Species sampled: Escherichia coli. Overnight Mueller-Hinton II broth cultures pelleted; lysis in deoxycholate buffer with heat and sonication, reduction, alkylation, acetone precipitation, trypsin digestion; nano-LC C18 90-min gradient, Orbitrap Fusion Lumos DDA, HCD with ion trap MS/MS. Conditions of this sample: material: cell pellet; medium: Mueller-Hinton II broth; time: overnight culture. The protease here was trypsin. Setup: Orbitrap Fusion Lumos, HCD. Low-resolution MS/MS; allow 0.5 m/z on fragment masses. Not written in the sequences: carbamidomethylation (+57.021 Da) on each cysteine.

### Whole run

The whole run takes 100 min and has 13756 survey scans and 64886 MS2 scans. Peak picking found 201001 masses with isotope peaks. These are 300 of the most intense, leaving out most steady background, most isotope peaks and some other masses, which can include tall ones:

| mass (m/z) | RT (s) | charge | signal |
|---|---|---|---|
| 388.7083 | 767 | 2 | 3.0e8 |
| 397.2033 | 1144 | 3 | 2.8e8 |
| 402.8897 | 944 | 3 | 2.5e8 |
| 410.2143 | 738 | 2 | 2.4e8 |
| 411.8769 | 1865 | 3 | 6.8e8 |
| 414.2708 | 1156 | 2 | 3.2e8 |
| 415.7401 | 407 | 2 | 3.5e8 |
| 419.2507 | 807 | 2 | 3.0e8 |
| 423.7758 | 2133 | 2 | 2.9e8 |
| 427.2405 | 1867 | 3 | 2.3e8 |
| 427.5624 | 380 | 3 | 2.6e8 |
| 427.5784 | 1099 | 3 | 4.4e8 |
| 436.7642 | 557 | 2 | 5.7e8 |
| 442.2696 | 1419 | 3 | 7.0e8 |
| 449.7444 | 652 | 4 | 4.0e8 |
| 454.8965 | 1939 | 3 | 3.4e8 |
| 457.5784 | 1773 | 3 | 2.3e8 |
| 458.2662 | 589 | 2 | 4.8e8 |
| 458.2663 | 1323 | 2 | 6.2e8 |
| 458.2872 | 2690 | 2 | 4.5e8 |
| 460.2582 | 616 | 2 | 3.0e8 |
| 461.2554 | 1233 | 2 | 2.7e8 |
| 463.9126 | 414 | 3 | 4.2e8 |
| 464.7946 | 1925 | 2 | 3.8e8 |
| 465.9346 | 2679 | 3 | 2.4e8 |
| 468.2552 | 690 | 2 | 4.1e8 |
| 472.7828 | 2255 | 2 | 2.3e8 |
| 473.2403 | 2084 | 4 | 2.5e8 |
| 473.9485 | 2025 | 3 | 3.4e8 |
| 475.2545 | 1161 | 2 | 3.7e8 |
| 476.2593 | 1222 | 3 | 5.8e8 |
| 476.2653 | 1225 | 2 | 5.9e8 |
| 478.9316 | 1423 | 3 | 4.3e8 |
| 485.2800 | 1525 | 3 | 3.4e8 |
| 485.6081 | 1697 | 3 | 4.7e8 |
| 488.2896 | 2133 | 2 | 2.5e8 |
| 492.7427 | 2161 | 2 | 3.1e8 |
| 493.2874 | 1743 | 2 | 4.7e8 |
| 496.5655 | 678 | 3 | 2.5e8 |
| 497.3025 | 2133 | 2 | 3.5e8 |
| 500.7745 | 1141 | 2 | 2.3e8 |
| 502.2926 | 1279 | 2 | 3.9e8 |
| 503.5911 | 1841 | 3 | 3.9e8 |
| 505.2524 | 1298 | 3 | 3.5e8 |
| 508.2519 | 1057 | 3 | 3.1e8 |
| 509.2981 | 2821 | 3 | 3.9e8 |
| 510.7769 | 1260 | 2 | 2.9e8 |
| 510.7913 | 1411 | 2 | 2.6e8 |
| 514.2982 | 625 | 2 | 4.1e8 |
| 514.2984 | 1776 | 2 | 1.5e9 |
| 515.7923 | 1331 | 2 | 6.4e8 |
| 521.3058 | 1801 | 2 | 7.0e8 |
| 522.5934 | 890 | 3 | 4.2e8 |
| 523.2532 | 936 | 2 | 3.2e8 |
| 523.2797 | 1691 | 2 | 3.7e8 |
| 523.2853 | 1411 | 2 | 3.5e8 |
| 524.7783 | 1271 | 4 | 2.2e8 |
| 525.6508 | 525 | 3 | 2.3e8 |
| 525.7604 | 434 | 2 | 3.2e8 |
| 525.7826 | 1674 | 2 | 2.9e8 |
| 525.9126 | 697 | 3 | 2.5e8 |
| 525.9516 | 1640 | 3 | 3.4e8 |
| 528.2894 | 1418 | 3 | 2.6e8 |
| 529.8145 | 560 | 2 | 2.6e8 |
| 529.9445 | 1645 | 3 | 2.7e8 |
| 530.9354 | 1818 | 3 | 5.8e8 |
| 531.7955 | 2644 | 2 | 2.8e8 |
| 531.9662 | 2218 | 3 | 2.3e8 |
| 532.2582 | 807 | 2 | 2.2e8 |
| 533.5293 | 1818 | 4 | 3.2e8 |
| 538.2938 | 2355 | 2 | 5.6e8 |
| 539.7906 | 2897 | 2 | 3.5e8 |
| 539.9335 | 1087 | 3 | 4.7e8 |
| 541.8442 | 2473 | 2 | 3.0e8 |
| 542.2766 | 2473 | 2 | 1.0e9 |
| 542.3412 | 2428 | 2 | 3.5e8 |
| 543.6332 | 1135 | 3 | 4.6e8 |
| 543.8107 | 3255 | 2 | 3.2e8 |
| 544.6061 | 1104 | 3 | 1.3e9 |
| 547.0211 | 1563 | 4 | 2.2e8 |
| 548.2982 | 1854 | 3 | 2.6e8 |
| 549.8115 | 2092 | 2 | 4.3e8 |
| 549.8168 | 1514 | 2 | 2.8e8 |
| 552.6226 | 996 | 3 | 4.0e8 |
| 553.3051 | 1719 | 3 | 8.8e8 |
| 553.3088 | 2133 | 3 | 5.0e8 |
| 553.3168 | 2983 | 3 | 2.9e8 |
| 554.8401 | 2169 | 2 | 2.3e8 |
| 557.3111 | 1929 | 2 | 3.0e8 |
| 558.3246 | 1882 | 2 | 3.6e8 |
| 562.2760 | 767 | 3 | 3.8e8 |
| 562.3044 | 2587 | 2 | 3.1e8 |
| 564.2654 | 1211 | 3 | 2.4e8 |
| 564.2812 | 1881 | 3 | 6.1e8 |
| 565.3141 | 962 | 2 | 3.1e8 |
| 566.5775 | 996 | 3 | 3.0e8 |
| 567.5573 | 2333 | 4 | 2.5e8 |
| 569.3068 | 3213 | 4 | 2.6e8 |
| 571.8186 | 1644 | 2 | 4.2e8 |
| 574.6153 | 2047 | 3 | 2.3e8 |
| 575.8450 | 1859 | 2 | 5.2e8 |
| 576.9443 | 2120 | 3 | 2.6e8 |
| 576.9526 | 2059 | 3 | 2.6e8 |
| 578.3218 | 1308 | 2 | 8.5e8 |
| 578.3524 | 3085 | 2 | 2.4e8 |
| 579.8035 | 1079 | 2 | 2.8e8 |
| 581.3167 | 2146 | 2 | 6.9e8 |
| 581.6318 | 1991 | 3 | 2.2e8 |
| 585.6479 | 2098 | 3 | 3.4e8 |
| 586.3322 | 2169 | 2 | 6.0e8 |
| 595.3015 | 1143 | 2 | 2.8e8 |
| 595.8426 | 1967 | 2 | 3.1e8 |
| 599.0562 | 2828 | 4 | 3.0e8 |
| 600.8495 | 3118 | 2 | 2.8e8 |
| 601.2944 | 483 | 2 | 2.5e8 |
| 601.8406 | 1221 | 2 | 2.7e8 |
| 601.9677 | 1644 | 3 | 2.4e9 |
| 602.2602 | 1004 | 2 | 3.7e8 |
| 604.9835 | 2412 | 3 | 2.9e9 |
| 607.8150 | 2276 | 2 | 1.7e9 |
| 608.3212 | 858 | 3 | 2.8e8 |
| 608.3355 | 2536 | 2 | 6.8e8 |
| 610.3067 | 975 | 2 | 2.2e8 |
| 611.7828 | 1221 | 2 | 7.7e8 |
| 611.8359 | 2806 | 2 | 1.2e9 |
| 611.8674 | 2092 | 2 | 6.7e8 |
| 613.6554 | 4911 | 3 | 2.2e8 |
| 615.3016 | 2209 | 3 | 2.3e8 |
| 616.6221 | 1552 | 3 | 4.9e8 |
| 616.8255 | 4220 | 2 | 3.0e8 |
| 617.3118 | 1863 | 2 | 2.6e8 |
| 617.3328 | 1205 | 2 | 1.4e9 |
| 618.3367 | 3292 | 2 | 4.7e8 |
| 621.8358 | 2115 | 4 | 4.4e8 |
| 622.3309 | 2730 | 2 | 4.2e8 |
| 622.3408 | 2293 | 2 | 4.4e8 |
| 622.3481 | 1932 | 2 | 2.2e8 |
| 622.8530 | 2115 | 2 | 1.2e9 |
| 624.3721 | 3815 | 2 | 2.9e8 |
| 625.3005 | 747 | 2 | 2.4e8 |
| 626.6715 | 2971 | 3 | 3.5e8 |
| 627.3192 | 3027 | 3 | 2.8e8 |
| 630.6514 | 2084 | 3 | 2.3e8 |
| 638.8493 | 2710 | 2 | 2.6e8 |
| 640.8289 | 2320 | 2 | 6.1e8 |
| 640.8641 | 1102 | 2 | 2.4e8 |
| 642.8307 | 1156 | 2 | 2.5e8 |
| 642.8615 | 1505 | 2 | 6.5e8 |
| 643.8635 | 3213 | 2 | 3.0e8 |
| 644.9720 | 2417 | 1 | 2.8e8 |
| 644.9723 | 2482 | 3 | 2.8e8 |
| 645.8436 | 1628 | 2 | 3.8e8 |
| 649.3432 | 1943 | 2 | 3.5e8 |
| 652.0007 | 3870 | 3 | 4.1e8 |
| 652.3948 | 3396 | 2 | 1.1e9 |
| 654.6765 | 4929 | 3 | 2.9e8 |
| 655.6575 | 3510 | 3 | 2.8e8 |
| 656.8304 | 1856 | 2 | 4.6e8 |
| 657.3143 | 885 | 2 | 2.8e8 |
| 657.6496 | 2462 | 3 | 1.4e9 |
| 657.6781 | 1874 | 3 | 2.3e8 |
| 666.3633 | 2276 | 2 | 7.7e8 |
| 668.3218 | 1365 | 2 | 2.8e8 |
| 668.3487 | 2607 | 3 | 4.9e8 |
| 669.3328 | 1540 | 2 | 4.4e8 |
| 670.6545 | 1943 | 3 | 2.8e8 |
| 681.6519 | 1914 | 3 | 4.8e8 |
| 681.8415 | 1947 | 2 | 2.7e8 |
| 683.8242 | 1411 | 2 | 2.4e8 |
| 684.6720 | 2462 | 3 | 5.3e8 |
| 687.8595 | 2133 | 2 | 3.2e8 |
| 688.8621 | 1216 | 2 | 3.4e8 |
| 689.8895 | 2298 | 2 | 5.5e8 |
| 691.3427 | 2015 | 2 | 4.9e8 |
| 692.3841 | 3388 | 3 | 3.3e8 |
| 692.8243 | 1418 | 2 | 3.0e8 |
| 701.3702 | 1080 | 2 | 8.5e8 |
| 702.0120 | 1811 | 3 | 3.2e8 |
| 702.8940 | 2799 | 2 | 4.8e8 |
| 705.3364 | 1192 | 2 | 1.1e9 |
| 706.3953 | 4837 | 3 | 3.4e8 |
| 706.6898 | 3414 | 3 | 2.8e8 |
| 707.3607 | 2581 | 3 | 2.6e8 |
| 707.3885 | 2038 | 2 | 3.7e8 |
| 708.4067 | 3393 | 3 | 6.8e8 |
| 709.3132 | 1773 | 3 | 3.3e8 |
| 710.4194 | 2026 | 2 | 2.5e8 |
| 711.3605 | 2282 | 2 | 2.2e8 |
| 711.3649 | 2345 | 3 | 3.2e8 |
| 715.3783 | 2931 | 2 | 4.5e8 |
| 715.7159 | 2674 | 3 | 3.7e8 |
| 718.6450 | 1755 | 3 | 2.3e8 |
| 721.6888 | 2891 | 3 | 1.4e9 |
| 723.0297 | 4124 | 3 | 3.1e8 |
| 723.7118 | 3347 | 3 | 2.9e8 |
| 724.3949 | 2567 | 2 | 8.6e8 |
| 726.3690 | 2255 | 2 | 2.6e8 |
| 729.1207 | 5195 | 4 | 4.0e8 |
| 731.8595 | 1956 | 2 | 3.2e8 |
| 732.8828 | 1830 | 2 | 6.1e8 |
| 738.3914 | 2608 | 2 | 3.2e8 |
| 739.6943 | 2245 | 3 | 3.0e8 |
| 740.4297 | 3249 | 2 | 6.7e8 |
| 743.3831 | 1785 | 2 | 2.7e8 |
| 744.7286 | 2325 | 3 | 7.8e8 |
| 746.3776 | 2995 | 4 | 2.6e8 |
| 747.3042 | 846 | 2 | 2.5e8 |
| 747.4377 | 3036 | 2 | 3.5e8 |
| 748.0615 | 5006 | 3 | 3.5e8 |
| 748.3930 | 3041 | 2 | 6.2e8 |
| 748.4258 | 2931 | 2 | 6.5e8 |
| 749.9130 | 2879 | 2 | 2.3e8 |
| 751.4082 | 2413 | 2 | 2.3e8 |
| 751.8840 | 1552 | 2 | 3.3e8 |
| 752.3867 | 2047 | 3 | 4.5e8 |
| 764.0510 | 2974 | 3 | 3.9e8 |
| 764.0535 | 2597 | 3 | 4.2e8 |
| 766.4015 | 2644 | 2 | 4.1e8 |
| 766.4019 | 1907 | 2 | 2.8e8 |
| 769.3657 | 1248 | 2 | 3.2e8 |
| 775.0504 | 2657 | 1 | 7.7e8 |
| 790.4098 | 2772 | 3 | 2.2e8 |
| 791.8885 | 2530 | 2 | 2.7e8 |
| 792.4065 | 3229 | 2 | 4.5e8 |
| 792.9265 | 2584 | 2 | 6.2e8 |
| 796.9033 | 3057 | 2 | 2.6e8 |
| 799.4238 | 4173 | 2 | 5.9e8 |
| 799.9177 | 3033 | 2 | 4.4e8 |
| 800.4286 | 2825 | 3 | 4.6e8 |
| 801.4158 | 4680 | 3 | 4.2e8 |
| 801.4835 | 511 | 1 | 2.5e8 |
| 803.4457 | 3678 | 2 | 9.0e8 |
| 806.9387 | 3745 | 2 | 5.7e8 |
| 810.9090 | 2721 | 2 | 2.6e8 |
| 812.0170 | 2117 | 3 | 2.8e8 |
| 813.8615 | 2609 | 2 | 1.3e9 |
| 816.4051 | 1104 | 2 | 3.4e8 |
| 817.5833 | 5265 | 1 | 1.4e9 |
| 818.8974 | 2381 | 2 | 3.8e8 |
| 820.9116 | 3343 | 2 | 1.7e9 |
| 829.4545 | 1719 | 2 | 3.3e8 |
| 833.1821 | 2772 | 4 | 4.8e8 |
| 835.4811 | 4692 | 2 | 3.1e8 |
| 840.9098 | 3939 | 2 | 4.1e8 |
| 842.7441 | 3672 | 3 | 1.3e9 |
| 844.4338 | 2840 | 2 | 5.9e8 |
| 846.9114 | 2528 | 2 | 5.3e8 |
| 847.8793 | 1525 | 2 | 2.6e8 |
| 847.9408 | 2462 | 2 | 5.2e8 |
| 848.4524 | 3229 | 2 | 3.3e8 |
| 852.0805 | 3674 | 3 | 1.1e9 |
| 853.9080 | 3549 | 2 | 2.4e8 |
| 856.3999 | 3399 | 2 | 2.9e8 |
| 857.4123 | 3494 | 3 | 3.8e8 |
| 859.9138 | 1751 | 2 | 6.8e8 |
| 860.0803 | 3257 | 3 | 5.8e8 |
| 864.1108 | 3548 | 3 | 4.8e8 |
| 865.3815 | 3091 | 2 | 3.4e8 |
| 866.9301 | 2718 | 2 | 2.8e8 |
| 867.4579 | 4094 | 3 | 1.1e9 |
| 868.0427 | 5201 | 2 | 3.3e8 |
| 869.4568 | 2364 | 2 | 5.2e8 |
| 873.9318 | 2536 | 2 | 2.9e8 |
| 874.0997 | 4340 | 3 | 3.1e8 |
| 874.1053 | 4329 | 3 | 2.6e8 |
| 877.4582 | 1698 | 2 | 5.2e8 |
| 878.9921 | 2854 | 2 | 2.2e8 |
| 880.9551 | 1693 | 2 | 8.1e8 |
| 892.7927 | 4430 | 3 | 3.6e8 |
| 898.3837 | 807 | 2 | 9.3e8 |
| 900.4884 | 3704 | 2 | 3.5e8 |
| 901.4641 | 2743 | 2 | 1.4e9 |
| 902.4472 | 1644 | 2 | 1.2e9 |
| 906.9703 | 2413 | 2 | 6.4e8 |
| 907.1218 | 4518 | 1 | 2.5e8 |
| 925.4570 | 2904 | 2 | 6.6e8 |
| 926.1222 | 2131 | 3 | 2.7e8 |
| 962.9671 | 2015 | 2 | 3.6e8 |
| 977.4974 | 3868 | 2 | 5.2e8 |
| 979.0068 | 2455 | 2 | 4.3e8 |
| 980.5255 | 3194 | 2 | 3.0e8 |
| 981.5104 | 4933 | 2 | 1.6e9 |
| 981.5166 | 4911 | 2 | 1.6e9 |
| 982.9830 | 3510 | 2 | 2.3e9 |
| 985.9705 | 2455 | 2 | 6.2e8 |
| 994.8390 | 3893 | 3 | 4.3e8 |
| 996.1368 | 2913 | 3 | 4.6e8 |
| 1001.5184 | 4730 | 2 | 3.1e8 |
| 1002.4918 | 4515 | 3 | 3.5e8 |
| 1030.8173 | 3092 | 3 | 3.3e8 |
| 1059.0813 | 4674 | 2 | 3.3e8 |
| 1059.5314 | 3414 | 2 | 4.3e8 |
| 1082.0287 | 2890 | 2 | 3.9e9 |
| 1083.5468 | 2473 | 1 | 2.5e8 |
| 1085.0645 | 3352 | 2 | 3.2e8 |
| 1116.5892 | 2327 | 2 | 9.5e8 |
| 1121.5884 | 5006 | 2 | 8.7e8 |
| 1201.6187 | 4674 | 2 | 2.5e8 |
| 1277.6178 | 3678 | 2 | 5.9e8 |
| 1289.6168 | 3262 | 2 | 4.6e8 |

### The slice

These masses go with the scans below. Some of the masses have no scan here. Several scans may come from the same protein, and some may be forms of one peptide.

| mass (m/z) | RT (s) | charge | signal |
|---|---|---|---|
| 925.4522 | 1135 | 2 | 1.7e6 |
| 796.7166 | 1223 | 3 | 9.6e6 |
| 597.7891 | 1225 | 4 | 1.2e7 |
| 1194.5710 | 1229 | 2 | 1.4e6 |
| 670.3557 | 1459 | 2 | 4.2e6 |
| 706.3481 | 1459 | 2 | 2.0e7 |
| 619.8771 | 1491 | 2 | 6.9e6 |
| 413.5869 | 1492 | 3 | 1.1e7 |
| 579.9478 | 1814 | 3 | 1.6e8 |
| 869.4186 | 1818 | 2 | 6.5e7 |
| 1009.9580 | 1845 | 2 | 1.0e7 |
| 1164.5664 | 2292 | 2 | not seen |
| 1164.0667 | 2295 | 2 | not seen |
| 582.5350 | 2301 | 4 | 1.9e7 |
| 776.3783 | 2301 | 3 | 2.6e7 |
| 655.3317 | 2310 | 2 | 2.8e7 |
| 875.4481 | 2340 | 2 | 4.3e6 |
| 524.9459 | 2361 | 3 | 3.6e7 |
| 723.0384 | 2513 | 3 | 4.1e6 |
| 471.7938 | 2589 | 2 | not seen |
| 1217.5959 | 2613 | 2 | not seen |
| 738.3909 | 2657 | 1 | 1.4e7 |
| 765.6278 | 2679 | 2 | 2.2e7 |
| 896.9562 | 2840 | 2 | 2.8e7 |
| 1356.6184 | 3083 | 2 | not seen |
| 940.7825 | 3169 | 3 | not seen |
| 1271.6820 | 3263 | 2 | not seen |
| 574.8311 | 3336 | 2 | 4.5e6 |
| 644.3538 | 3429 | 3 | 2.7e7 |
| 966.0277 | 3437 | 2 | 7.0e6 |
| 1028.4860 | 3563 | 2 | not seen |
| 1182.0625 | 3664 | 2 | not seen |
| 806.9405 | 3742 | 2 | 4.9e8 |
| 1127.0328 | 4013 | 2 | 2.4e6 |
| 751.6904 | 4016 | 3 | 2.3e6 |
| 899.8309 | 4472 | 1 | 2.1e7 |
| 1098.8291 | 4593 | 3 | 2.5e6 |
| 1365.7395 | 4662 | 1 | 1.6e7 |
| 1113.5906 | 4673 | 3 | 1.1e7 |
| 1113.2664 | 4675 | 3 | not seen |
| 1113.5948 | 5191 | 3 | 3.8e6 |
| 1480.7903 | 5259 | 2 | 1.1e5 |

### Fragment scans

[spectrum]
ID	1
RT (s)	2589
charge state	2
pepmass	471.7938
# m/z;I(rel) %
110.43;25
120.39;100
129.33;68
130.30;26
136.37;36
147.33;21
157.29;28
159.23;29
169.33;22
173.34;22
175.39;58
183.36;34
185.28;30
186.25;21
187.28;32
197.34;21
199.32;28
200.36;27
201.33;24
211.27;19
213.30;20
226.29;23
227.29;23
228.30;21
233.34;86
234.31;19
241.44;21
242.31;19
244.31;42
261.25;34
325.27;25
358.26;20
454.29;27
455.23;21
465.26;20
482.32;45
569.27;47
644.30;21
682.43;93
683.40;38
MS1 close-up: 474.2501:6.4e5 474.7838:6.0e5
Ranked matches:
1. FILSPPLR (confidence 0.75)
2. anything else (confidence 0.25)
Source protein: D-phenylhydantoinase (hyuA, Q8XD79), if the peptide is right
Fragment assignments:
y6: 682.43
a2: 233.34
y5: 569.27
y4: 482.32
y6 isotope: 683.40
b2: 261.25
y4-NH3: 465.26

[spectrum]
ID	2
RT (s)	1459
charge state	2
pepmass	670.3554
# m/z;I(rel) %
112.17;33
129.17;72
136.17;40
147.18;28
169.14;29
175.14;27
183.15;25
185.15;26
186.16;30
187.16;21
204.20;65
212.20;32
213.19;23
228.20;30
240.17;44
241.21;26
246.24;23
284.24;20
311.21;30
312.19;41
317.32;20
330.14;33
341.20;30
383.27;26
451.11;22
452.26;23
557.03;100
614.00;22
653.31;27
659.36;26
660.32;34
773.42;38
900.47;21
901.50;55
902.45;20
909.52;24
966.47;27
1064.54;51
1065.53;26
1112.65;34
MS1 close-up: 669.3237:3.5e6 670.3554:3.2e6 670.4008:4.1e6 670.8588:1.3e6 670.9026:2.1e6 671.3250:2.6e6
Ranked matches:
1. M[+15.9949]KYQLTALEAR (confidence 0.99)
Source protein: UPF0502 protein YceH (yceH, P29217)
Fragment assignments:
y8: 901.50
y9: 1064.54
immonium Y: 136.17
y7: 773.42
y6: 660.32
y2-H2O: 228.20
y1: 175.14
y9 isotope: 1065.53
y2: 246.24
y8++: 451.11
y8 isotope: 902.45

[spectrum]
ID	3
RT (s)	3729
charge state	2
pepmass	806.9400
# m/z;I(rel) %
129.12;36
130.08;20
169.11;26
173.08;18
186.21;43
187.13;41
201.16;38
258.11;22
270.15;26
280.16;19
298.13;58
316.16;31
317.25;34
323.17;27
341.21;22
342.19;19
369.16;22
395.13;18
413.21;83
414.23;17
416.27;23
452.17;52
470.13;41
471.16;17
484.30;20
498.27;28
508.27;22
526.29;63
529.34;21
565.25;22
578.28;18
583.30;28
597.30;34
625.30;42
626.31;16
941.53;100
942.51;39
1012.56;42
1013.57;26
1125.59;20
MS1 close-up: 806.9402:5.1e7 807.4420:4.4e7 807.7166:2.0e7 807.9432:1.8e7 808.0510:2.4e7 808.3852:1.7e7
Ranked matches:
1. EGEATLAPSLDLVGKI (confidence 0.99)
Source protein: Alkyl hydroperoxide reductase C (ahpC, P0AE10)
Fragment assignments:
y9: 941.53
b3-H2O: 298.13
y10: 1012.56
b5-H2O: 470.13
y9 isotope: 942.51
y3: 317.25
b3: 316.16
b6-H2O: 583.30
b2-H2O: 169.11
y10 isotope: 1013.57
y4: 416.27
b4-H2O: 369.16
y5: 529.34
y11: 1125.59
b5-H2O isotope: 471.16

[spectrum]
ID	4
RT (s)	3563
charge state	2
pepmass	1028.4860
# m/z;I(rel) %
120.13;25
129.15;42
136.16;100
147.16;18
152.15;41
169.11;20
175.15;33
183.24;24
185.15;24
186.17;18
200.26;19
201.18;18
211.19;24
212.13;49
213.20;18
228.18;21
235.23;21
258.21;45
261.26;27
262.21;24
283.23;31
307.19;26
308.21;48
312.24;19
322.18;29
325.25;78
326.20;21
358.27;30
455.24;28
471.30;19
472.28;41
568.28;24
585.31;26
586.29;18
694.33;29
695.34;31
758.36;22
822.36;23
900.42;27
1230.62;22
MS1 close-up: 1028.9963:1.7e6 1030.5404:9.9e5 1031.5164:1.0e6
Ranked matches:
1. NPLFLLDEIDKM[+15.9949]SSDM[+15.9949]R (confidence 0.90)
Source protein: Lon protease (lon, P0A9M0)
Fragment assignments:
b3: 325.25
b2: 212.13
b3-NH3: 308.21
b4: 472.28
y1: 175.15
y2: 322.18
b4-NH3: 455.24
b3-H2O: 307.19
b5: 585.31
immonium F: 120.13
b5-NH3: 568.28
y6: 758.36

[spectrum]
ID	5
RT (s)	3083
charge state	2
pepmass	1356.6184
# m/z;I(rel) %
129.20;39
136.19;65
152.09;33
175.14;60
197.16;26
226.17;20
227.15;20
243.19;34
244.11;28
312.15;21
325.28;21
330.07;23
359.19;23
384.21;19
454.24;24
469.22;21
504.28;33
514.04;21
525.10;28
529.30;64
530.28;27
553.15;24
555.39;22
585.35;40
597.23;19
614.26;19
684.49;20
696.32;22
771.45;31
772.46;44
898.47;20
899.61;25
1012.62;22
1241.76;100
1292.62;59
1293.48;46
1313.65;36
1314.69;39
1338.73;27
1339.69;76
Ranked matches: unknown

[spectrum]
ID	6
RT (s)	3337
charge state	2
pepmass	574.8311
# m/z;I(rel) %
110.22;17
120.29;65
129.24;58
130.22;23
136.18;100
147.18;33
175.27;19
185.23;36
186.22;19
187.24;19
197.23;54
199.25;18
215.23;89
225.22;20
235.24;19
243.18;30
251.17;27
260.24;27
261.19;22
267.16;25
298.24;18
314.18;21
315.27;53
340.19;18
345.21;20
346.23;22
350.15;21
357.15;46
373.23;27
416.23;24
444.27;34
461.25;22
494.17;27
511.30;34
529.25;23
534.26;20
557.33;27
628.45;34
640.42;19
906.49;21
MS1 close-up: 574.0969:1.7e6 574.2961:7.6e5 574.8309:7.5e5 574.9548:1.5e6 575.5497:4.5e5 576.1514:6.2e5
Ranked matches:
1. EIDYAIALLK (confidence 0.99)
Source protein: Formate hydrogenlyase subunit 6 (hycF, P16432)
Fragment assignments:
immonium Y: 136.18
a2: 215.23
y1-H2O: 129.24
y4: 444.27
y6: 628.45
y1: 147.18
b2: 243.18
y5: 557.33
y2: 260.24
y3: 373.23
y8: 906.49
b2-H2O: 225.22
b3-H2O: 340.19

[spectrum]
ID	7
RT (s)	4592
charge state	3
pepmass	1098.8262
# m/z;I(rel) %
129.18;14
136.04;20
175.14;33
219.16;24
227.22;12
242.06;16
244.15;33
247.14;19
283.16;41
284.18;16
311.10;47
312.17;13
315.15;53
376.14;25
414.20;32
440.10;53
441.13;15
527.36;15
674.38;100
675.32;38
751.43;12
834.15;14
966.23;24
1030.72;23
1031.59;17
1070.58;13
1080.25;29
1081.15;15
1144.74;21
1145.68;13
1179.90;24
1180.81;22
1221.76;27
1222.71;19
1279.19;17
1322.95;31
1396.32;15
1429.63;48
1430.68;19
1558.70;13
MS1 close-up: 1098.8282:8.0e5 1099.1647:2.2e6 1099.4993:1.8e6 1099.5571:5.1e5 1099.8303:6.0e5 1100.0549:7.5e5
Ranked matches:
1. M[+15.9949]YEFSDM[+15.9949]AEVESTLEQLANREDGPFVVR (confidence 0.90)
Source protein: UPF0502 protein YceH (yceH, P29217)
Fragment assignments:
y6: 674.38
b3: 440.10
b2: 311.10
a2: 283.16
y6 isotope: 675.32
y1: 175.14
y19++: 1080.25
y17++: 966.23
y21++ or b20-H2O++: 1179.90
y18++: 1030.72
y20++: 1144.74
immonium Y: 136.04
b3 isotope: 441.13

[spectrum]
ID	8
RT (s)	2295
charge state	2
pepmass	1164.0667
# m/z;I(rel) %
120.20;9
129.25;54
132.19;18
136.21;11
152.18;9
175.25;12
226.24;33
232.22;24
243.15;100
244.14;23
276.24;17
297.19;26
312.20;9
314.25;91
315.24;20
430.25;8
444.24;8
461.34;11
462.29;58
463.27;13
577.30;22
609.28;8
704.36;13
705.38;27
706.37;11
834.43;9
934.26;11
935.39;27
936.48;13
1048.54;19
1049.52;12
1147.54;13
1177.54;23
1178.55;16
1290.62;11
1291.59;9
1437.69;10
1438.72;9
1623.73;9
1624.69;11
Ranked matches:
1. NQAFKN[+0.9840]GEFIEITEKDTEGR (confidence 0.90)
Source protein: Alkyl hydroperoxide reductase C (ahpC, P0AE10)
Fragment assignments:
b2: 243.15
b3: 314.25
y4: 462.29
b2-NH3: 226.24
y6: 705.38
y8: 935.39
b3-NH3: 297.19
y2: 232.22
y10: 1177.54
y5: 577.30
y9: 1048.54
y10 isotope: 1178.55
b6: 704.36
y4 isotope: 463.27
y8 isotope: 936.48
y9 isotope: 1049.52
y1: 175.25
b4: 461.34
y16++: 934.26
y14 isotope: 1624.69
y6 isotope: 706.37
y11: 1290.62
y12: 1437.69
immonium F: 120.20
y7: 834.43
y14: 1623.73
y11 isotope: 1291.59
y12 isotope: 1438.72
b4-NH3 or y4-H2O: 444.24

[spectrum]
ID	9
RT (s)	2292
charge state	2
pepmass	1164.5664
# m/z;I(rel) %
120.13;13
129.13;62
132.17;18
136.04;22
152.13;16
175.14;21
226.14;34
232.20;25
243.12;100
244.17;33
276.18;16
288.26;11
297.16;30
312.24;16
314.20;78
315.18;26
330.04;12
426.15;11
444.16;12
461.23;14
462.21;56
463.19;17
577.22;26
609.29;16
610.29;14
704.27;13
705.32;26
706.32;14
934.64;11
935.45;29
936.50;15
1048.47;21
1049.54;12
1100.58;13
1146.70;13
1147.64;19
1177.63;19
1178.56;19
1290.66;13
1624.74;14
Ranked matches:
1. NQAFKN[+0.9840]GEFIEITEKDTEGR as its M+1 isotope (confidence 0.85)
2. anything else (confidence 0.15)
Source protein: Alkyl hydroperoxide reductase C (ahpC, P0AE10)
Fragment assignments:
b2: 243.12
b3: 314.20
y4: 462.21
b2-NH3: 226.14
b3-NH3: 297.16
y8: 935.45
y5: 577.22
y6: 705.32
y2: 232.20
y1: 175.14
y9: 1048.47
y10: 1177.63
y4 isotope: 463.19
y8 isotope: 936.50
y6 isotope: 706.32
b4: 461.23
b6: 704.27
immonium F: 120.13
y11: 1290.66
y9 isotope: 1049.54
b4-NH3: 444.16

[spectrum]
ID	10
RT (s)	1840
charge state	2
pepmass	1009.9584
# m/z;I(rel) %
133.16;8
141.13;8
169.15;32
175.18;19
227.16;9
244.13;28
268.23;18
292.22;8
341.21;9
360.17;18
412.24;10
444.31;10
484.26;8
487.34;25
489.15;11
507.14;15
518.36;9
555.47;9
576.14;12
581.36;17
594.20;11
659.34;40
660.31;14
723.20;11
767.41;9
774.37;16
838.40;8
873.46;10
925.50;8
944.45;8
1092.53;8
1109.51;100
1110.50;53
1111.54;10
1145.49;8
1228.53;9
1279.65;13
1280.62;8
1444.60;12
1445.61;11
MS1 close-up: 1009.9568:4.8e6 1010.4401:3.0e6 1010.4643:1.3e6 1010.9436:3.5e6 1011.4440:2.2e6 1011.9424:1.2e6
Ranked matches:
1. DQPAVTDM[+15.9949]SNAVDGDLQAR (confidence 0.99)
Source protein: UPF0502 protein YceH (yceH, P29217)
Fragment assignments:
y6: 659.34
b2: 244.13
y4: 487.34
y1: 175.18
y7: 774.37
y6 isotope: 660.31
b6-H2O: 594.20
y8: 873.46
b4: 412.24
b2-NH3: 227.16
b12-NH3: 1228.53
b3: 341.21
y9 or b9-NH3: 944.45
y11: 1145.49

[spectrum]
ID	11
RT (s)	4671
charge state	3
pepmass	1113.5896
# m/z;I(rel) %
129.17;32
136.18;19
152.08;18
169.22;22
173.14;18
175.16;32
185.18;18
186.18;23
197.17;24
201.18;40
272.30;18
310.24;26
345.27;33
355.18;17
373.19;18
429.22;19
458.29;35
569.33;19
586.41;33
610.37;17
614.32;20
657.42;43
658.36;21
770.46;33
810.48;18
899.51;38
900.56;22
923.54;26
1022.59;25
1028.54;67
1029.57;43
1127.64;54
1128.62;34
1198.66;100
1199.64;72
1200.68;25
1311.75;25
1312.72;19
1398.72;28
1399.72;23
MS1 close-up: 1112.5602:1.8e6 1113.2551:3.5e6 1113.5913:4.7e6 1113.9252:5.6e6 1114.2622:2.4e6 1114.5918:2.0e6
Ranked matches:
1. AELDGKPVIVCSTGIGGPSTSIAVEELAQLGIR as its M+1 isotope (confidence 0.80)
2. anything else (confidence 0.20)
Source protein: Uridine phosphorylase (udp, P12758), if the peptide is right
Fragment assignments:
y11: 1198.66
y11 isotope: 1199.64
y9: 1028.54
y10: 1127.64
y6: 657.42
y9 isotope: 1029.57
b2: 201.18
y8: 899.51
y4: 458.29
y10 isotope: 1128.62
y7: 770.46
y3: 345.27
y5: 586.41
y1: 175.16
y13: 1398.72
b9: 923.54
y12: 1311.75
b10: 1022.59
y13 isotope: 1399.72
y8 isotope: 900.56
y6 isotope: 658.36
b6: 614.32
y12 isotope: 1312.72
y5-NH3: 569.33
b4: 429.22
y3++ or a2: 173.14
b8: 810.48

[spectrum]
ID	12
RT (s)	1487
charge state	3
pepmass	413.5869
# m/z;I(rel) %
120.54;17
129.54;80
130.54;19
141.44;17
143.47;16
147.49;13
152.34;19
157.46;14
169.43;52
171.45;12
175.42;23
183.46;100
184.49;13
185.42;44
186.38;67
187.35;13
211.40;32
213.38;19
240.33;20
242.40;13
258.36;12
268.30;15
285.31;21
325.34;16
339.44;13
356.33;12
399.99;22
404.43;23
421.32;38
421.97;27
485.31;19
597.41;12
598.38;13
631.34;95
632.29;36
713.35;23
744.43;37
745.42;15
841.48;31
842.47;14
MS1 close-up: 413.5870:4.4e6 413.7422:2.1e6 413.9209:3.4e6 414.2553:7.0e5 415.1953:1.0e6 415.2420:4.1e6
Ranked matches:
1. GQVLPIGGLKEK (confidence 0.99)
Source protein: Lon protease (lon, P0A9M0)
Fragment assignments:
y6: 631.34
b2: 186.38
y8++: 421.32
y7: 744.43
y6 isotope: 632.29
y6+++: 211.40
y8: 841.48
y3: 404.43
b3: 285.31
y7 isotope: 745.42
y8 isotope: 842.47

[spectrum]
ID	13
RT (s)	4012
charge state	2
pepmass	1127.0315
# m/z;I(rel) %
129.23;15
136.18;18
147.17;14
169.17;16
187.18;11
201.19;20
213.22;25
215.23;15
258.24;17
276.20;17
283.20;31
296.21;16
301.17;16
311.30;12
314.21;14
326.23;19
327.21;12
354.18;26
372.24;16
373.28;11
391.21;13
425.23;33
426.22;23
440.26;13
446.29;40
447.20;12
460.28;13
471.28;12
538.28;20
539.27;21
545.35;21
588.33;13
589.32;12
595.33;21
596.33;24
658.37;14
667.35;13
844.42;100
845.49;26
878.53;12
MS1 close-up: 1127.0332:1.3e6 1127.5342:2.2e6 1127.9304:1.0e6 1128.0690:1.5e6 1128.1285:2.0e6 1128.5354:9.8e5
Ranked matches:
1. EGNALM[+15.9949]QDLEEEGYLVGLEK (confidence 0.90)
Source protein: Probable protein adenylyltransferase Fic (fic, P20605)
Fragment assignments:
y4: 446.29
b3-H2O: 283.20
b4-H2O: 354.18
y5: 545.35
immonium Y: 136.18
y2: 276.20
b3: 301.17
b4 or y3-NH3: 372.24
b2-H2O: 169.17
y1-H2O: 129.23
y6: 658.37
y1: 147.17
y8: 878.53
y4 isotope: 447.20
b2: 187.18

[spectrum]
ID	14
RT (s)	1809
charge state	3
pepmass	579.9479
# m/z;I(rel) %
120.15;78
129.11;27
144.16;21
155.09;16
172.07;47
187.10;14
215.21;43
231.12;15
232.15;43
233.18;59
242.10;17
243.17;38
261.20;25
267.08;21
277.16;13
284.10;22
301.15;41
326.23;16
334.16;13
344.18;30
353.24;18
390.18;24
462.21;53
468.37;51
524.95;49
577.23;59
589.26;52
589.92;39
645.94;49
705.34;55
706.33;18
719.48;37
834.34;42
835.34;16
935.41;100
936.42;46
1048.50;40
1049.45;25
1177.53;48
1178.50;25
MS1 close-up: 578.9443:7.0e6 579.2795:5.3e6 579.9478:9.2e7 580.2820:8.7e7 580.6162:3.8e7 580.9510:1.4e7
Against scan 8, this peptide measures about 589.30 Da lighter. Recurring here: scan 8's y2, y4, y5, y6, y7, y8, y9 and y10.
Ranked matches:
1. NGEFIEITEKDTEGR (confidence 0.99)
Source protein: Alkyl hydroperoxide reductase C (ahpC, P0AE10)
Fragment assignments:
y8: 935.41
immonium F: 120.15
y5: 577.23
y6: 705.34
y4: 462.21
y10++: 589.26
y8++: 468.37
y9++: 524.95
y11++: 645.94
y10: 1177.53
b2: 172.07
y8 isotope: 936.42
y2: 232.15
y7: 834.34
b3: 301.15
y9: 1048.50
y12++: 719.48
y3-NH3: 344.18
y10 isotope: 1178.50
y9 isotope: 1049.45
b3-NH3: 284.10
y6 isotope: 706.33
y6++: 353.24
y7 isotope: 835.34
b2-NH3: 155.09

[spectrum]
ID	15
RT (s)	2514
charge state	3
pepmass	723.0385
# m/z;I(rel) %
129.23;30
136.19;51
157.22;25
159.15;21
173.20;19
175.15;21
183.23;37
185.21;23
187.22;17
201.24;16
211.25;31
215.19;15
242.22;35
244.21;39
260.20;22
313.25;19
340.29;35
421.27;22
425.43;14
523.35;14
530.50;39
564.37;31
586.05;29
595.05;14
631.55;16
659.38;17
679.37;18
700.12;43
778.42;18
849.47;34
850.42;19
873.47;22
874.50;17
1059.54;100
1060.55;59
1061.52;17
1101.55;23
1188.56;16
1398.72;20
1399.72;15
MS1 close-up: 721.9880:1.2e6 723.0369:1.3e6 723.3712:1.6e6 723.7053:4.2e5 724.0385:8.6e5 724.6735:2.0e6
Ranked matches:
1. TGTATSSYPLEPIAVDKNFR (confidence 0.99)
Source protein: Formate hydrogenlyase subunit 6 (hycF, P16432)
Fragment assignments:
y9: 1059.54
y9 isotope: 1060.55
immonium Y: 136.19
y12++: 700.12
y9++: 530.50
y5++: 340.29
b3-H2O: 242.22
y7: 849.47
y4: 564.37
y10-H2O++: 586.05
y1-H2O: 157.22
b3: 260.20
y1: 175.15
b2: 159.15
y12: 1398.72
y7 isotope: 850.42
b4-H2O: 313.25
y5: 679.37
y6: 778.42
y10: 1188.56
y12 isotope: 1399.72
y10++: 595.05
y7++: 425.43

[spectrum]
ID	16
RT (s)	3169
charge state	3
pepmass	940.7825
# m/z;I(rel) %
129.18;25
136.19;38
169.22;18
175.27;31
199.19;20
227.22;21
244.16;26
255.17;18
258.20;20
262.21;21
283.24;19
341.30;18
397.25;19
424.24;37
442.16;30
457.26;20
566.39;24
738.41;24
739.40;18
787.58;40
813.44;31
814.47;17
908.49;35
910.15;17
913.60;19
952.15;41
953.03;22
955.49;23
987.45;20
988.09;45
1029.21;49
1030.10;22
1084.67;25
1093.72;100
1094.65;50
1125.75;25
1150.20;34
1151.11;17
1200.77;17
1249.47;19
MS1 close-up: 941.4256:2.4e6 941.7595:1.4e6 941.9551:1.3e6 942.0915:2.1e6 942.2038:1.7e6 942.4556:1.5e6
Ranked matches: no peptide assigned

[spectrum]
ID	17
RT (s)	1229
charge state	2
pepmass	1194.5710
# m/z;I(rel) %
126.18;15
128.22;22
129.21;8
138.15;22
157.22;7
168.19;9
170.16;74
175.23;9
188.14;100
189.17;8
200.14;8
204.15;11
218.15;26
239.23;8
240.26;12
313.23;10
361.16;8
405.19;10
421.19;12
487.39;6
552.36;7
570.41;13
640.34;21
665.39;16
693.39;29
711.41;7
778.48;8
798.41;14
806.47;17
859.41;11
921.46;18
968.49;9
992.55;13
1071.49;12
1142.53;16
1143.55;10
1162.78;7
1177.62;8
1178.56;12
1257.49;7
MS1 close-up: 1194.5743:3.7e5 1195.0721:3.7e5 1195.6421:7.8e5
Ranked matches:
1. AIQKELGEM[+15.9949]DDAPDENEALKR (confidence 0.90)
Source protein: Lon protease (lon, P0A9M0)
Fragment assignments:
y10: 1142.53
b6-H2O: 665.39
b5: 570.41
y9: 1071.49
y7: 859.41
y10 isotope: 1143.55
b3: 313.23
y1: 175.23
b5-H2O: 552.36
y11: 1257.49
y4: 487.39

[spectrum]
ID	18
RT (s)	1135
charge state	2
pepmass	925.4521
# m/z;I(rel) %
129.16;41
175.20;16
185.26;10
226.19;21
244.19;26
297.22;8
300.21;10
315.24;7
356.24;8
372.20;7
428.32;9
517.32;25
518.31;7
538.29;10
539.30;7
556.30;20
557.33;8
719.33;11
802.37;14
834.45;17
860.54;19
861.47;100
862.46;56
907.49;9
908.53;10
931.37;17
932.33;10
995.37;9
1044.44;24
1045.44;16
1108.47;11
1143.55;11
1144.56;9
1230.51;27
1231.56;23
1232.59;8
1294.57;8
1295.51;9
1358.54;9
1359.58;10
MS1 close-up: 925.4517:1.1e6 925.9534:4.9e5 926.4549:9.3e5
Ranked matches:
1. LADKQSVLEM[+15.9949]SDVNER (confidence 0.99)
Source protein: Lon protease (lon, P0A9M0)
Fragment assignments:
y4: 517.32
b5: 556.30
y1: 175.20
y6: 719.33
y9: 1108.47
b5-H2O: 538.29
b2: 185.26
b3: 300.21
b4: 428.32
y8: 995.37
y11: 1294.57
b5 isotope: 557.33
y4 isotope: 518.31

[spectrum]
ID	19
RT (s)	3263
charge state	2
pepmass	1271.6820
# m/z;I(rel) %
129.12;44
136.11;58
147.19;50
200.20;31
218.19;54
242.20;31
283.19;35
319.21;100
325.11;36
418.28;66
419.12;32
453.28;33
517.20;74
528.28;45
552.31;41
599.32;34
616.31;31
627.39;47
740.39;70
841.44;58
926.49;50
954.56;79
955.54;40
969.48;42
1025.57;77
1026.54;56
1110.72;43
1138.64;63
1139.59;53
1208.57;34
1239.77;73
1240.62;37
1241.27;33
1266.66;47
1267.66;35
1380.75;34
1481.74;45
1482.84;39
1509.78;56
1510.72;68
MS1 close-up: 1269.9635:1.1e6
Ranked matches:
1. RIEEVLTLALQNEPSGM[+15.9949]QVVTAK (confidence 0.99)
Source protein: Lon protease (lon, P0A9M0)
Fragment assignments:
y3: 319.21
b8: 954.56
b9: 1025.57
y5: 517.20
b6: 740.39
y4: 418.28
b10: 1138.64
b7: 841.44
b13: 1509.78
b9 isotope: 1026.54
y2: 218.19
b10 isotope: 1139.59
y1: 147.19
b5: 627.39
b11: 1266.66
b4: 528.28
a1: 129.12
b8 isotope: 955.54
b11 isotope: 1267.66
b12: 1380.75
a5: 599.32
y2-H2O: 200.20
a2: 242.20

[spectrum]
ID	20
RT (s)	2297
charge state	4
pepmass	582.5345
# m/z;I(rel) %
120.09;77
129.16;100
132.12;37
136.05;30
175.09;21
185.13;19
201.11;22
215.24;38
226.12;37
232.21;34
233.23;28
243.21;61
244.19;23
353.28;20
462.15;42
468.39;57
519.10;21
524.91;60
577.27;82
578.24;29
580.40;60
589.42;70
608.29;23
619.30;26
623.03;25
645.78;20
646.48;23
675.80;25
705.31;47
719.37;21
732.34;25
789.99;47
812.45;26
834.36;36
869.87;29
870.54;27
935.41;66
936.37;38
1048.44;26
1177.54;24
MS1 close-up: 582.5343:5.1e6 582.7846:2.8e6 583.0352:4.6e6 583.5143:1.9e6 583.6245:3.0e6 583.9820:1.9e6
The same neutral mass as scan 8, in a different charge state and at about the same time. Shared peaks include that scan's y1, y2, y4, y5, y6, y7, y8 and y10.
Ranked matches:
1. NQAFKN[+0.9840]GEFIEITEKDTEGR (confidence 0.90)
Source protein: Alkyl hydroperoxide reductase C (ahpC, P0AE10)
Fragment assignments:
y5: 577.27
immonium F: 120.09
y10++: 589.42
y8: 935.41
b2: 243.21
y9++: 524.91
y15+++ or y10-H2O++: 580.40
y8++: 468.39
y6: 705.31
y4: 462.15
y8 isotope: 936.37
y7: 834.36
y2: 232.21
y15++: 869.87
y5 isotope: 578.24
y9 or b18++: 1048.44
y16+++ or b16+++: 623.03
y10: 1177.54
y1: 175.09
y12++: 719.37
b9++: 519.10
y11++: 645.78

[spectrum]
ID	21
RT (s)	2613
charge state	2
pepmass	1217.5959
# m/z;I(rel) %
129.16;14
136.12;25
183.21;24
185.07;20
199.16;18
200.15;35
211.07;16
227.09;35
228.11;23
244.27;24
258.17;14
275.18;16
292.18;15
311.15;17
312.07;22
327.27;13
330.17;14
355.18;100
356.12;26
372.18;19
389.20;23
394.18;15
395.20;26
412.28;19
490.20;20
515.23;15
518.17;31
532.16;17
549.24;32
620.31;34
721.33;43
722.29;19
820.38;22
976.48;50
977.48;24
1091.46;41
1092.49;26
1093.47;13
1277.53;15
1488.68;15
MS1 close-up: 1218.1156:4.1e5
Ranked matches:
1. QVTTPEQYPLSVN[+0.9840]GVVTACNQK (confidence 0.85)
2. anything else (confidence 0.15)
Source protein: UPF0502 protein YceH (yceH, P29217)
Fragment assignments:
y9: 976.48
y6: 721.33
y10: 1091.46
a2: 200.15
y5: 620.31
y4: 549.24
y10 isotope: 1092.49
immonium Y: 136.12
y9 isotope: 977.48
b2: 228.11
y3: 389.20
b3-NH3: 312.07
y7: 820.38
y3-NH3: 372.18
y6 isotope: 722.29
b4-H2O: 412.28
y4-NH3: 532.16
b3-H2O: 311.15
y2: 275.18
b2-NH3: 211.07
y12: 1277.53
y2-NH3: 258.17
y1-H2O: 129.16

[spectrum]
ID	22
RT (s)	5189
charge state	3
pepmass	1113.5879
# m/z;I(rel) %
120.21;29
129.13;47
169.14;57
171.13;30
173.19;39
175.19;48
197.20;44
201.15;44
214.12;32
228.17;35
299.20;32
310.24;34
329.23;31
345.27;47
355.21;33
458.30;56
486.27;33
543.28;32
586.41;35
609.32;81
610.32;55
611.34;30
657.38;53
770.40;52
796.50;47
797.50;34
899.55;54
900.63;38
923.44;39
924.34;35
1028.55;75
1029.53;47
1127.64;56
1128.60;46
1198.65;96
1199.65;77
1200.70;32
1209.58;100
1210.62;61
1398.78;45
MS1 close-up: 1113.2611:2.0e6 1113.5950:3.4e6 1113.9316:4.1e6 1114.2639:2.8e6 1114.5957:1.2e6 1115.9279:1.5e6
Ranked matches:
1. AELDGKPVIVCSTGIGGPSTSIAVEELAQLGIR as its M+1 isotope (confidence 0.70)
2. anything else (confidence 0.30)
Source protein: Uridine phosphorylase (udp, P12758), if the peptide is right
Fragment assignments:
y11: 1198.65
y11 isotope: 1199.65
y9: 1028.55
y4: 458.30
y10: 1127.64
y8: 899.55
y6: 657.38
y7: 770.40
y1: 175.19
y3: 345.27
y9 isotope: 1029.53
y10 isotope: 1128.60
y13: 1398.78
b2: 201.15
b9: 923.44
y3++ or a2: 173.19
y8 isotope: 900.63
y5: 586.41
b5: 486.27
y6++: 329.23

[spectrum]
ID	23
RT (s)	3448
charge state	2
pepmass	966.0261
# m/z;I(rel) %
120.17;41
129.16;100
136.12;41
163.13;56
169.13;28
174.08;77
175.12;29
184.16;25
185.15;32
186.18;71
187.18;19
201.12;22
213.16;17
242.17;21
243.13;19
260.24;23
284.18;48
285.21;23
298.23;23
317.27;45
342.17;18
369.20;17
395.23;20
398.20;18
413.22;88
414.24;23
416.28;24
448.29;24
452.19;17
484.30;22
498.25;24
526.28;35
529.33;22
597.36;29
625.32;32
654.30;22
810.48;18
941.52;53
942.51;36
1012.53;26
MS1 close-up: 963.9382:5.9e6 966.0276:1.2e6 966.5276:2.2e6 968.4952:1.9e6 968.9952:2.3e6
Ranked matches:
1. W[+3.9949]KEGEATLAPSLDLVGKI (confidence 0.25)
2. anything else (confidence 0.75)
Source protein: Alkyl hydroperoxide reductase C (ahpC, P0AE10), if the peptide is right
Fragment assignments:
a1: 163.13
y9: 941.52
y3: 317.27
y9 isotope: 942.51
y10: 1012.53
b3: 448.29
y4: 416.28
y2: 260.24
y5: 529.33
y2-H2O: 242.17
y4-H2O: 398.20

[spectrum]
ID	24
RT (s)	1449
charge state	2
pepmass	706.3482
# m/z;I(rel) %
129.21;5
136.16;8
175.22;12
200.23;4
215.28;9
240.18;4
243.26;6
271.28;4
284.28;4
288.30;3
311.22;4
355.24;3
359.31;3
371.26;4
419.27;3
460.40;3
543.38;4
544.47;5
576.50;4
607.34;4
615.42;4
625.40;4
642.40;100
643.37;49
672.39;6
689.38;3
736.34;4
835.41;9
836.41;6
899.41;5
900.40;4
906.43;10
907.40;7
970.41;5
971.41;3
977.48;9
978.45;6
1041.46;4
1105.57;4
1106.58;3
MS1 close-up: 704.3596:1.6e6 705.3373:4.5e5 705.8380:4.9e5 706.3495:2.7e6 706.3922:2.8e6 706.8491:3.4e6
Ranked matches:
1. LEQAAYEM[+15.9949]TALR (confidence 0.99)
Source protein: Probable protein adenylyltransferase Fic (fic, P20605)
Fragment assignments:
y1: 175.22
a2: 215.28
immonium Y: 136.16
b2: 243.26
y8: 970.41
y7: 899.41
b3: 371.26
y2-NH3: 271.28
y6: 736.34
y5: 607.34
y9: 1041.46
y3: 359.31
y8 isotope: 971.41
y4: 460.40
y2: 288.30

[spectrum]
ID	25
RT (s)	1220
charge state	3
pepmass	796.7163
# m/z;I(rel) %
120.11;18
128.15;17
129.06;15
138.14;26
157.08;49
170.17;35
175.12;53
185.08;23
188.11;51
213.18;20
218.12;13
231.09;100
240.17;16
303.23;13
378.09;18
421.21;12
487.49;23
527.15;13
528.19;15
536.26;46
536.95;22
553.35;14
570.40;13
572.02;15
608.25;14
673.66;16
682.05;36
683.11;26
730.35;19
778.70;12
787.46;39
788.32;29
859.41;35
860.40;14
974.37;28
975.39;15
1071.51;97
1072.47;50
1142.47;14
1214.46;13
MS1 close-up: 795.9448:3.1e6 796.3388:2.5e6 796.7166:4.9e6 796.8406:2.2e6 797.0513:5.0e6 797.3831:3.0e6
Same neutral mass as scan 17, at another charge and at about the same time. Recurring here: scan 17's b5, y1, y7, y9 and y10.
Ranked matches:
1. AIQKELGEM[+15.9949]DDAPDENEALKR (confidence 0.99)
Source protein: Lon protease (lon, P0A9M0)
Fragment assignments:
y9: 1071.51
y1: 175.12
y9 isotope: 1072.47
a2 or y1-H2O: 157.08
y9++: 536.26
y7: 859.41
y8 or y17++: 974.37
b2: 185.08
y6: 730.35
y10++: 572.02
y10: 1142.47
y7 isotope: 860.40
b5-NH3: 553.35
b5: 570.40
y2: 303.23

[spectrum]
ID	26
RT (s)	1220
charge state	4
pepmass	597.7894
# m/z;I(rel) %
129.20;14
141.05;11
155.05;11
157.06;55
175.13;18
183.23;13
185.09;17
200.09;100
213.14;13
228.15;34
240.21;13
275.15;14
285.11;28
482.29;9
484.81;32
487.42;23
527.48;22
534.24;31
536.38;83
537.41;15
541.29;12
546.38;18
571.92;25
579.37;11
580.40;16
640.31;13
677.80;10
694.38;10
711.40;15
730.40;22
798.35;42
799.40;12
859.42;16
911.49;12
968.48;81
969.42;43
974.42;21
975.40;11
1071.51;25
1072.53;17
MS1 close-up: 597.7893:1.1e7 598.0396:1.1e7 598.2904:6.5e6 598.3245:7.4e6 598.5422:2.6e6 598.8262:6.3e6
The same neutral mass as scan 17, in a different charge state and at about the same time. Recurring here: that scan's y1, y4, y7 and y9.
Ranked matches:
1. AIQKELGEM[+15.9949]DDAPDENEALKR (confidence 0.90)
Source protein: Lon protease (lon, P0A9M0)
Fragment assignments:
y9++: 536.38
a2 or y1-H2O: 157.06
a3 or y2-H2O: 285.11
y10++: 571.92
y9: 1071.51
y4: 487.42
y6: 730.40
y8: 974.42
y1: 175.13
y9 isotope: 1072.53
b2: 185.09
y7: 859.42
y8 isotope: 975.40
y12-H2O++: 677.80

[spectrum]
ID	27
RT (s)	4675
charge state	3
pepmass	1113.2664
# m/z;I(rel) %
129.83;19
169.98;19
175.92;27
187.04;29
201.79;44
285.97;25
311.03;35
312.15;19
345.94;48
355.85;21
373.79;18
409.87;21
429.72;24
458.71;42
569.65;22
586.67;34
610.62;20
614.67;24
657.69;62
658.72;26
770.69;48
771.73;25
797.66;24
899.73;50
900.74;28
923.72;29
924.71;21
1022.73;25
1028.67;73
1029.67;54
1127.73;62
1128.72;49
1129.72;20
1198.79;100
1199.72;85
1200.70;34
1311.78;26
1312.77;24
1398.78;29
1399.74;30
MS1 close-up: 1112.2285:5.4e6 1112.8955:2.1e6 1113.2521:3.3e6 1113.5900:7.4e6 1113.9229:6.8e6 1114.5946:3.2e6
Ranked matches:
1. AELDGKPVIVCSTGIGGPSTSIAVEELAQLGIR (confidence 0.90)
Source protein: Uridine phosphorylase (udp, P12758)
Fragment assignments:
y11: 1198.79
y11 isotope: 1199.72
y9: 1028.67
y6: 657.69
y10: 1127.73
y9 isotope: 1029.67
y8: 899.73
y10 isotope: 1128.72
y7: 770.69
y4: 458.71
y5: 586.67
b9: 923.72
y13: 1398.78
y8 isotope: 900.74
y6 isotope: 658.72
y12: 1311.78
b10: 1022.73
y7 isotope: 771.73
y12 isotope: 1312.77
b6: 614.67
b9 isotope: 924.71

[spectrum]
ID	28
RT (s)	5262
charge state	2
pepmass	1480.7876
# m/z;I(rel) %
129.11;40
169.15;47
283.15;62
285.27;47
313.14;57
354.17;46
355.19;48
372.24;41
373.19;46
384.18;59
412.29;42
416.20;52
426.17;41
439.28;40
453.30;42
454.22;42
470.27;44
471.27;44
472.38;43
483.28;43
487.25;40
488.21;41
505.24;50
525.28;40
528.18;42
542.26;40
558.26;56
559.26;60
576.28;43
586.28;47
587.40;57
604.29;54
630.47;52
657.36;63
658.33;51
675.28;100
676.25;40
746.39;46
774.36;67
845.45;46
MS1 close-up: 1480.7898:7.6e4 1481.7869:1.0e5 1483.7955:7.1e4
Ranked matches:
1. FGVSAAAAVAVAAGPVEAAEEKTEFDVILK (confidence 0.60)
2. anything else (confidence 0.40)
Source protein: Large ribosomal subunit protein bL12 (rplL, P0A7K4), if the peptide is right
Fragment assignments:
b8: 675.28
b9: 774.36
y5: 587.40
b7: 604.29
b7-H2O: 586.28
y3 or b4-H2O: 373.19
b10: 845.45
b8 isotope: 676.25
y1-H2O: 129.11

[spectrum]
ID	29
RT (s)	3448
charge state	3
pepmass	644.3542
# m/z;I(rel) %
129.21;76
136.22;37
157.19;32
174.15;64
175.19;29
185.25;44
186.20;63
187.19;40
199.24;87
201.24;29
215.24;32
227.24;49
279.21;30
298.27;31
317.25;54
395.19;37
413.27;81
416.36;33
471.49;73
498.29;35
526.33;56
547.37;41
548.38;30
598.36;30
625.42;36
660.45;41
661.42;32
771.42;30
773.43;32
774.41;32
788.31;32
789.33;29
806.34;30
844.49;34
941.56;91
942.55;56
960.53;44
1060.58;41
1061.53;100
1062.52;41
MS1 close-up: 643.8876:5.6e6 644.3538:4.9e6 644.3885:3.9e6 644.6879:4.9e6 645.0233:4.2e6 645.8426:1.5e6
Ranked matches:
1. W[+3.9949]KEGEATLAPSLDLVGKI (confidence 0.30)
2. anything else (confidence 0.70)
Source protein: Alkyl hydroperoxide reductase C (ahpC, P0AE10), if the peptide is right
Fragment assignments:
y9: 941.56
y9++: 471.49
y9 isotope: 942.55
y3: 317.25
y8: 844.49
y4: 416.36
b7: 806.34

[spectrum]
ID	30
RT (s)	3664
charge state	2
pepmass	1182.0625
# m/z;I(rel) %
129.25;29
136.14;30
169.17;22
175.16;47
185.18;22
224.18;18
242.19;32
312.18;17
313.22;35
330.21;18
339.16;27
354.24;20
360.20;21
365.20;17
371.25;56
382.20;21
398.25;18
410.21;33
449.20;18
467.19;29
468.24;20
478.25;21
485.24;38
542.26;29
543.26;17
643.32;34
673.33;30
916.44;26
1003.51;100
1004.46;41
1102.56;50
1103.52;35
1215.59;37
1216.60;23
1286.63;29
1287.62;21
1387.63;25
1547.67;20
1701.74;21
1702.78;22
Ranked matches:
1. DGPSAGIAM[+15.9949]CTALVSCLTGNPVR (confidence 0.99)
Source protein: Lon protease (lon, P0A9M0)
Fragment assignments:
y9: 1003.51
y3: 371.25
y10: 1102.56
y1: 175.16
y9 isotope: 1004.46
y4: 485.24
y11: 1215.59
y10 isotope: 1103.52
y6: 643.32
b5-H2O: 410.21
a3: 242.19
b6-H2O: 467.19
y5: 542.26
y12: 1286.63
b4-H2O: 339.16
y8: 916.44
y13: 1387.63
y11 isotope: 1216.60
y12 isotope: 1287.62
y3-NH3: 354.24
y14: 1547.67

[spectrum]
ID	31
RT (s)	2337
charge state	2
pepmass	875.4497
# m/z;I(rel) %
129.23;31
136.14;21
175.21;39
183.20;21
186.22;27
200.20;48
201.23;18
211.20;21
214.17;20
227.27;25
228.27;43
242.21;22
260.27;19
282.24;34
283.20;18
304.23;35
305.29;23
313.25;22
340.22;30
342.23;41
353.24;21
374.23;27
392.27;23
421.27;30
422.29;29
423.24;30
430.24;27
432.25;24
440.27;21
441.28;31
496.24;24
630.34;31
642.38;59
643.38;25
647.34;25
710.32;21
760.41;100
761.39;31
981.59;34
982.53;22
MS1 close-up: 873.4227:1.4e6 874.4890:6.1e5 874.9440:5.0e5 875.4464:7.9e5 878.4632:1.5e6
Compared with scan 15, this peptide measures about 417.21 Da lighter. Shared peaks include that scan's b3. Moved by the same mass: scan 15's y9 to 642.38 (y6 here), y12 to 981.59 (y9 here).
Ranked matches:
1. TGTATSSYPLEPIAVDK (confidence 0.90)
Source protein: Formate hydrogenlyase subunit 6 (hycF, P16432)
Fragment assignments:
y6: 642.38
y9: 981.59
y1-H2O: 129.23
y6 isotope: 643.38
b5 or y4: 432.25
b3-H2O: 242.21
y9 isotope: 982.53
b4-H2O: 313.25
y13++: 710.32
immonium Y: 136.14
b3: 260.27

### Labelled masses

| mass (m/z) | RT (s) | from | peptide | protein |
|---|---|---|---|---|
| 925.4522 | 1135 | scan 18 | LADKQSVLEM[+15.9949]SDVNER | lon |
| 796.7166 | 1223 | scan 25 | AIQKELGEM[+15.9949]DDAPDENEALKR | lon |
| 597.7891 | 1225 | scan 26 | AIQKELGEM[+15.9949]DDAPDENEALKR | lon |
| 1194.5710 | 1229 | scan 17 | AIQKELGEM[+15.9949]DDAPDENEALKR | lon |
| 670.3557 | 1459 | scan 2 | M[+15.9949]KYQLTALEAR | yceH |
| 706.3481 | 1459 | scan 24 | LEQAAYEM[+15.9949]TALR | fic |
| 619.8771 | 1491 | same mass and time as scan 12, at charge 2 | GQVLPIGGLKEK | lon |
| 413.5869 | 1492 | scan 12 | GQVLPIGGLKEK | lon |
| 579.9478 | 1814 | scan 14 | NGEFIEITEKDTEGR | ahpC |
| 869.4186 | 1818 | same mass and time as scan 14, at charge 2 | NGEFIEITEKDTEGR | ahpC |
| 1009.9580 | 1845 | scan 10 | DQPAVTDM[+15.9949]SNAVDGDLQAR | yceH |
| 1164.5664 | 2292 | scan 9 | NQAFKN[+0.9840]GEFIEITEKDTEGR as its M+1 isotope | ahpC |
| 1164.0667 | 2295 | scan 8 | NQAFKN[+0.9840]GEFIEITEKDTEGR | ahpC |
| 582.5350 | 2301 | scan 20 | NQAFKN[+0.9840]GEFIEITEKDTEGR | ahpC |
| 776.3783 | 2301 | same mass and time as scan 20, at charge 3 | NQAFKN[+0.9840]GEFIEITEKDTEGR | ahpC |
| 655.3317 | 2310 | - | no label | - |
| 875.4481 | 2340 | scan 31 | TGTATSSYPLEPIAVDK | hycF |
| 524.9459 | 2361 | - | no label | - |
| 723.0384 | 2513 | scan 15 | TGTATSSYPLEPIAVDKNFR | hycF |
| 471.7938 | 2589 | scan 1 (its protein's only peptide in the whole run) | FILSPPLR (uncertain) | hyuA, if the peptide is right (rests on one peptide) |
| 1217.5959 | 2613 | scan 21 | QVTTPEQYPLSVN[+0.9840]GVVTACNQK | yceH |
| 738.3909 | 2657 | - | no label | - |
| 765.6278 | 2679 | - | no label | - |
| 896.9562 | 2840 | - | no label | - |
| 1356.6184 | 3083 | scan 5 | no label | - |
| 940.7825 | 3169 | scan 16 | no label | - |
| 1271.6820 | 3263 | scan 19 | RIEEVLTLALQNEPSGM[+15.9949]QVVTAK | lon |
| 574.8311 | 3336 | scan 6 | EIDYAIALLK | hycF |
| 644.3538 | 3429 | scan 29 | W[+3.9949]KEGEATLAPSLDLVGKI (only a guess) | ahpC, if the peptide is right |
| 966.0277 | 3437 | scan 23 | W[+3.9949]KEGEATLAPSLDLVGKI (only a guess) | ahpC, if the peptide is right |
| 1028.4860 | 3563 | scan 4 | NPLFLLDEIDKM[+15.9949]SSDM[+15.9949]R | lon |
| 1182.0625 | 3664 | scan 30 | DGPSAGIAM[+15.9949]CTALVSCLTGNPVR | lon |
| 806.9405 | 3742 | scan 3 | EGEATLAPSLDLVGKI | ahpC |
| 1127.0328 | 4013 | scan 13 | EGNALM[+15.9949]QDLEEEGYLVGLEK | fic |
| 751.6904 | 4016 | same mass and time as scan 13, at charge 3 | EGNALM[+15.9949]QDLEEEGYLVGLEK | fic |
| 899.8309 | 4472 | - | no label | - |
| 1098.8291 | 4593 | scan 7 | M[+15.9949]YEFSDM[+15.9949]AEVESTLEQLANREDGPFVVR | yceH |
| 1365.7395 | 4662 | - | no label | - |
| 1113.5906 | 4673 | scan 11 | AELDGKPVIVCSTGIGGPSTSIAVEELAQLGIR as its M+1 isotope (uncertain) | udp, if the peptide is right |
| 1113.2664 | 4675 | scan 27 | AELDGKPVIVCSTGIGGPSTSIAVEELAQLGIR | udp |
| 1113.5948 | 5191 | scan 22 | AELDGKPVIVCSTGIGGPSTSIAVEELAQLGIR as its M+1 isotope (uncertain) | udp, if the peptide is right |
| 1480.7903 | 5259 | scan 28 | FGVSAAAAVAVAAGPVEAAEEKTEFDVILK (uncertain) | rplL, if the peptide is right |

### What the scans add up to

- Scans 2, 7, 10 and 21: 4 peptides of UPF0502 protein YceH (yceH, P29217). These scans cover residues 1-11, 20-41, 124-151 and 173-191 of its 215 residues.
- Scans 3, 8, 9, 14 and 20: 3 peptides of Alkyl hydroperoxide reductase C (ahpC, P0AE10). These scans cover residues 13-32 and 172-187 of its 187 residues. Scans 23 and 29 may belong here too.
- Scans 4, 12, 17, 18, 19, 25, 26 and 30: 6 peptides of Lon protease (lon, P0A9M0). These scans cover residues 177-192, 236-256, 417-433, 676-698, 711-722 and 762-784 of its 784 residues.
- Scans 6, 15 and 31: 3 peptides of Formate hydrogenlyase subunit 6 (hycF, P16432). These scans cover residues 11-30 and 129-138 of its 180 residues.
- Scans 13 and 24: 2 peptides of Probable protein adenylyltransferase Fic (fic, P20605). These scans cover residues 32-43 and 98-117 of its 200 residues.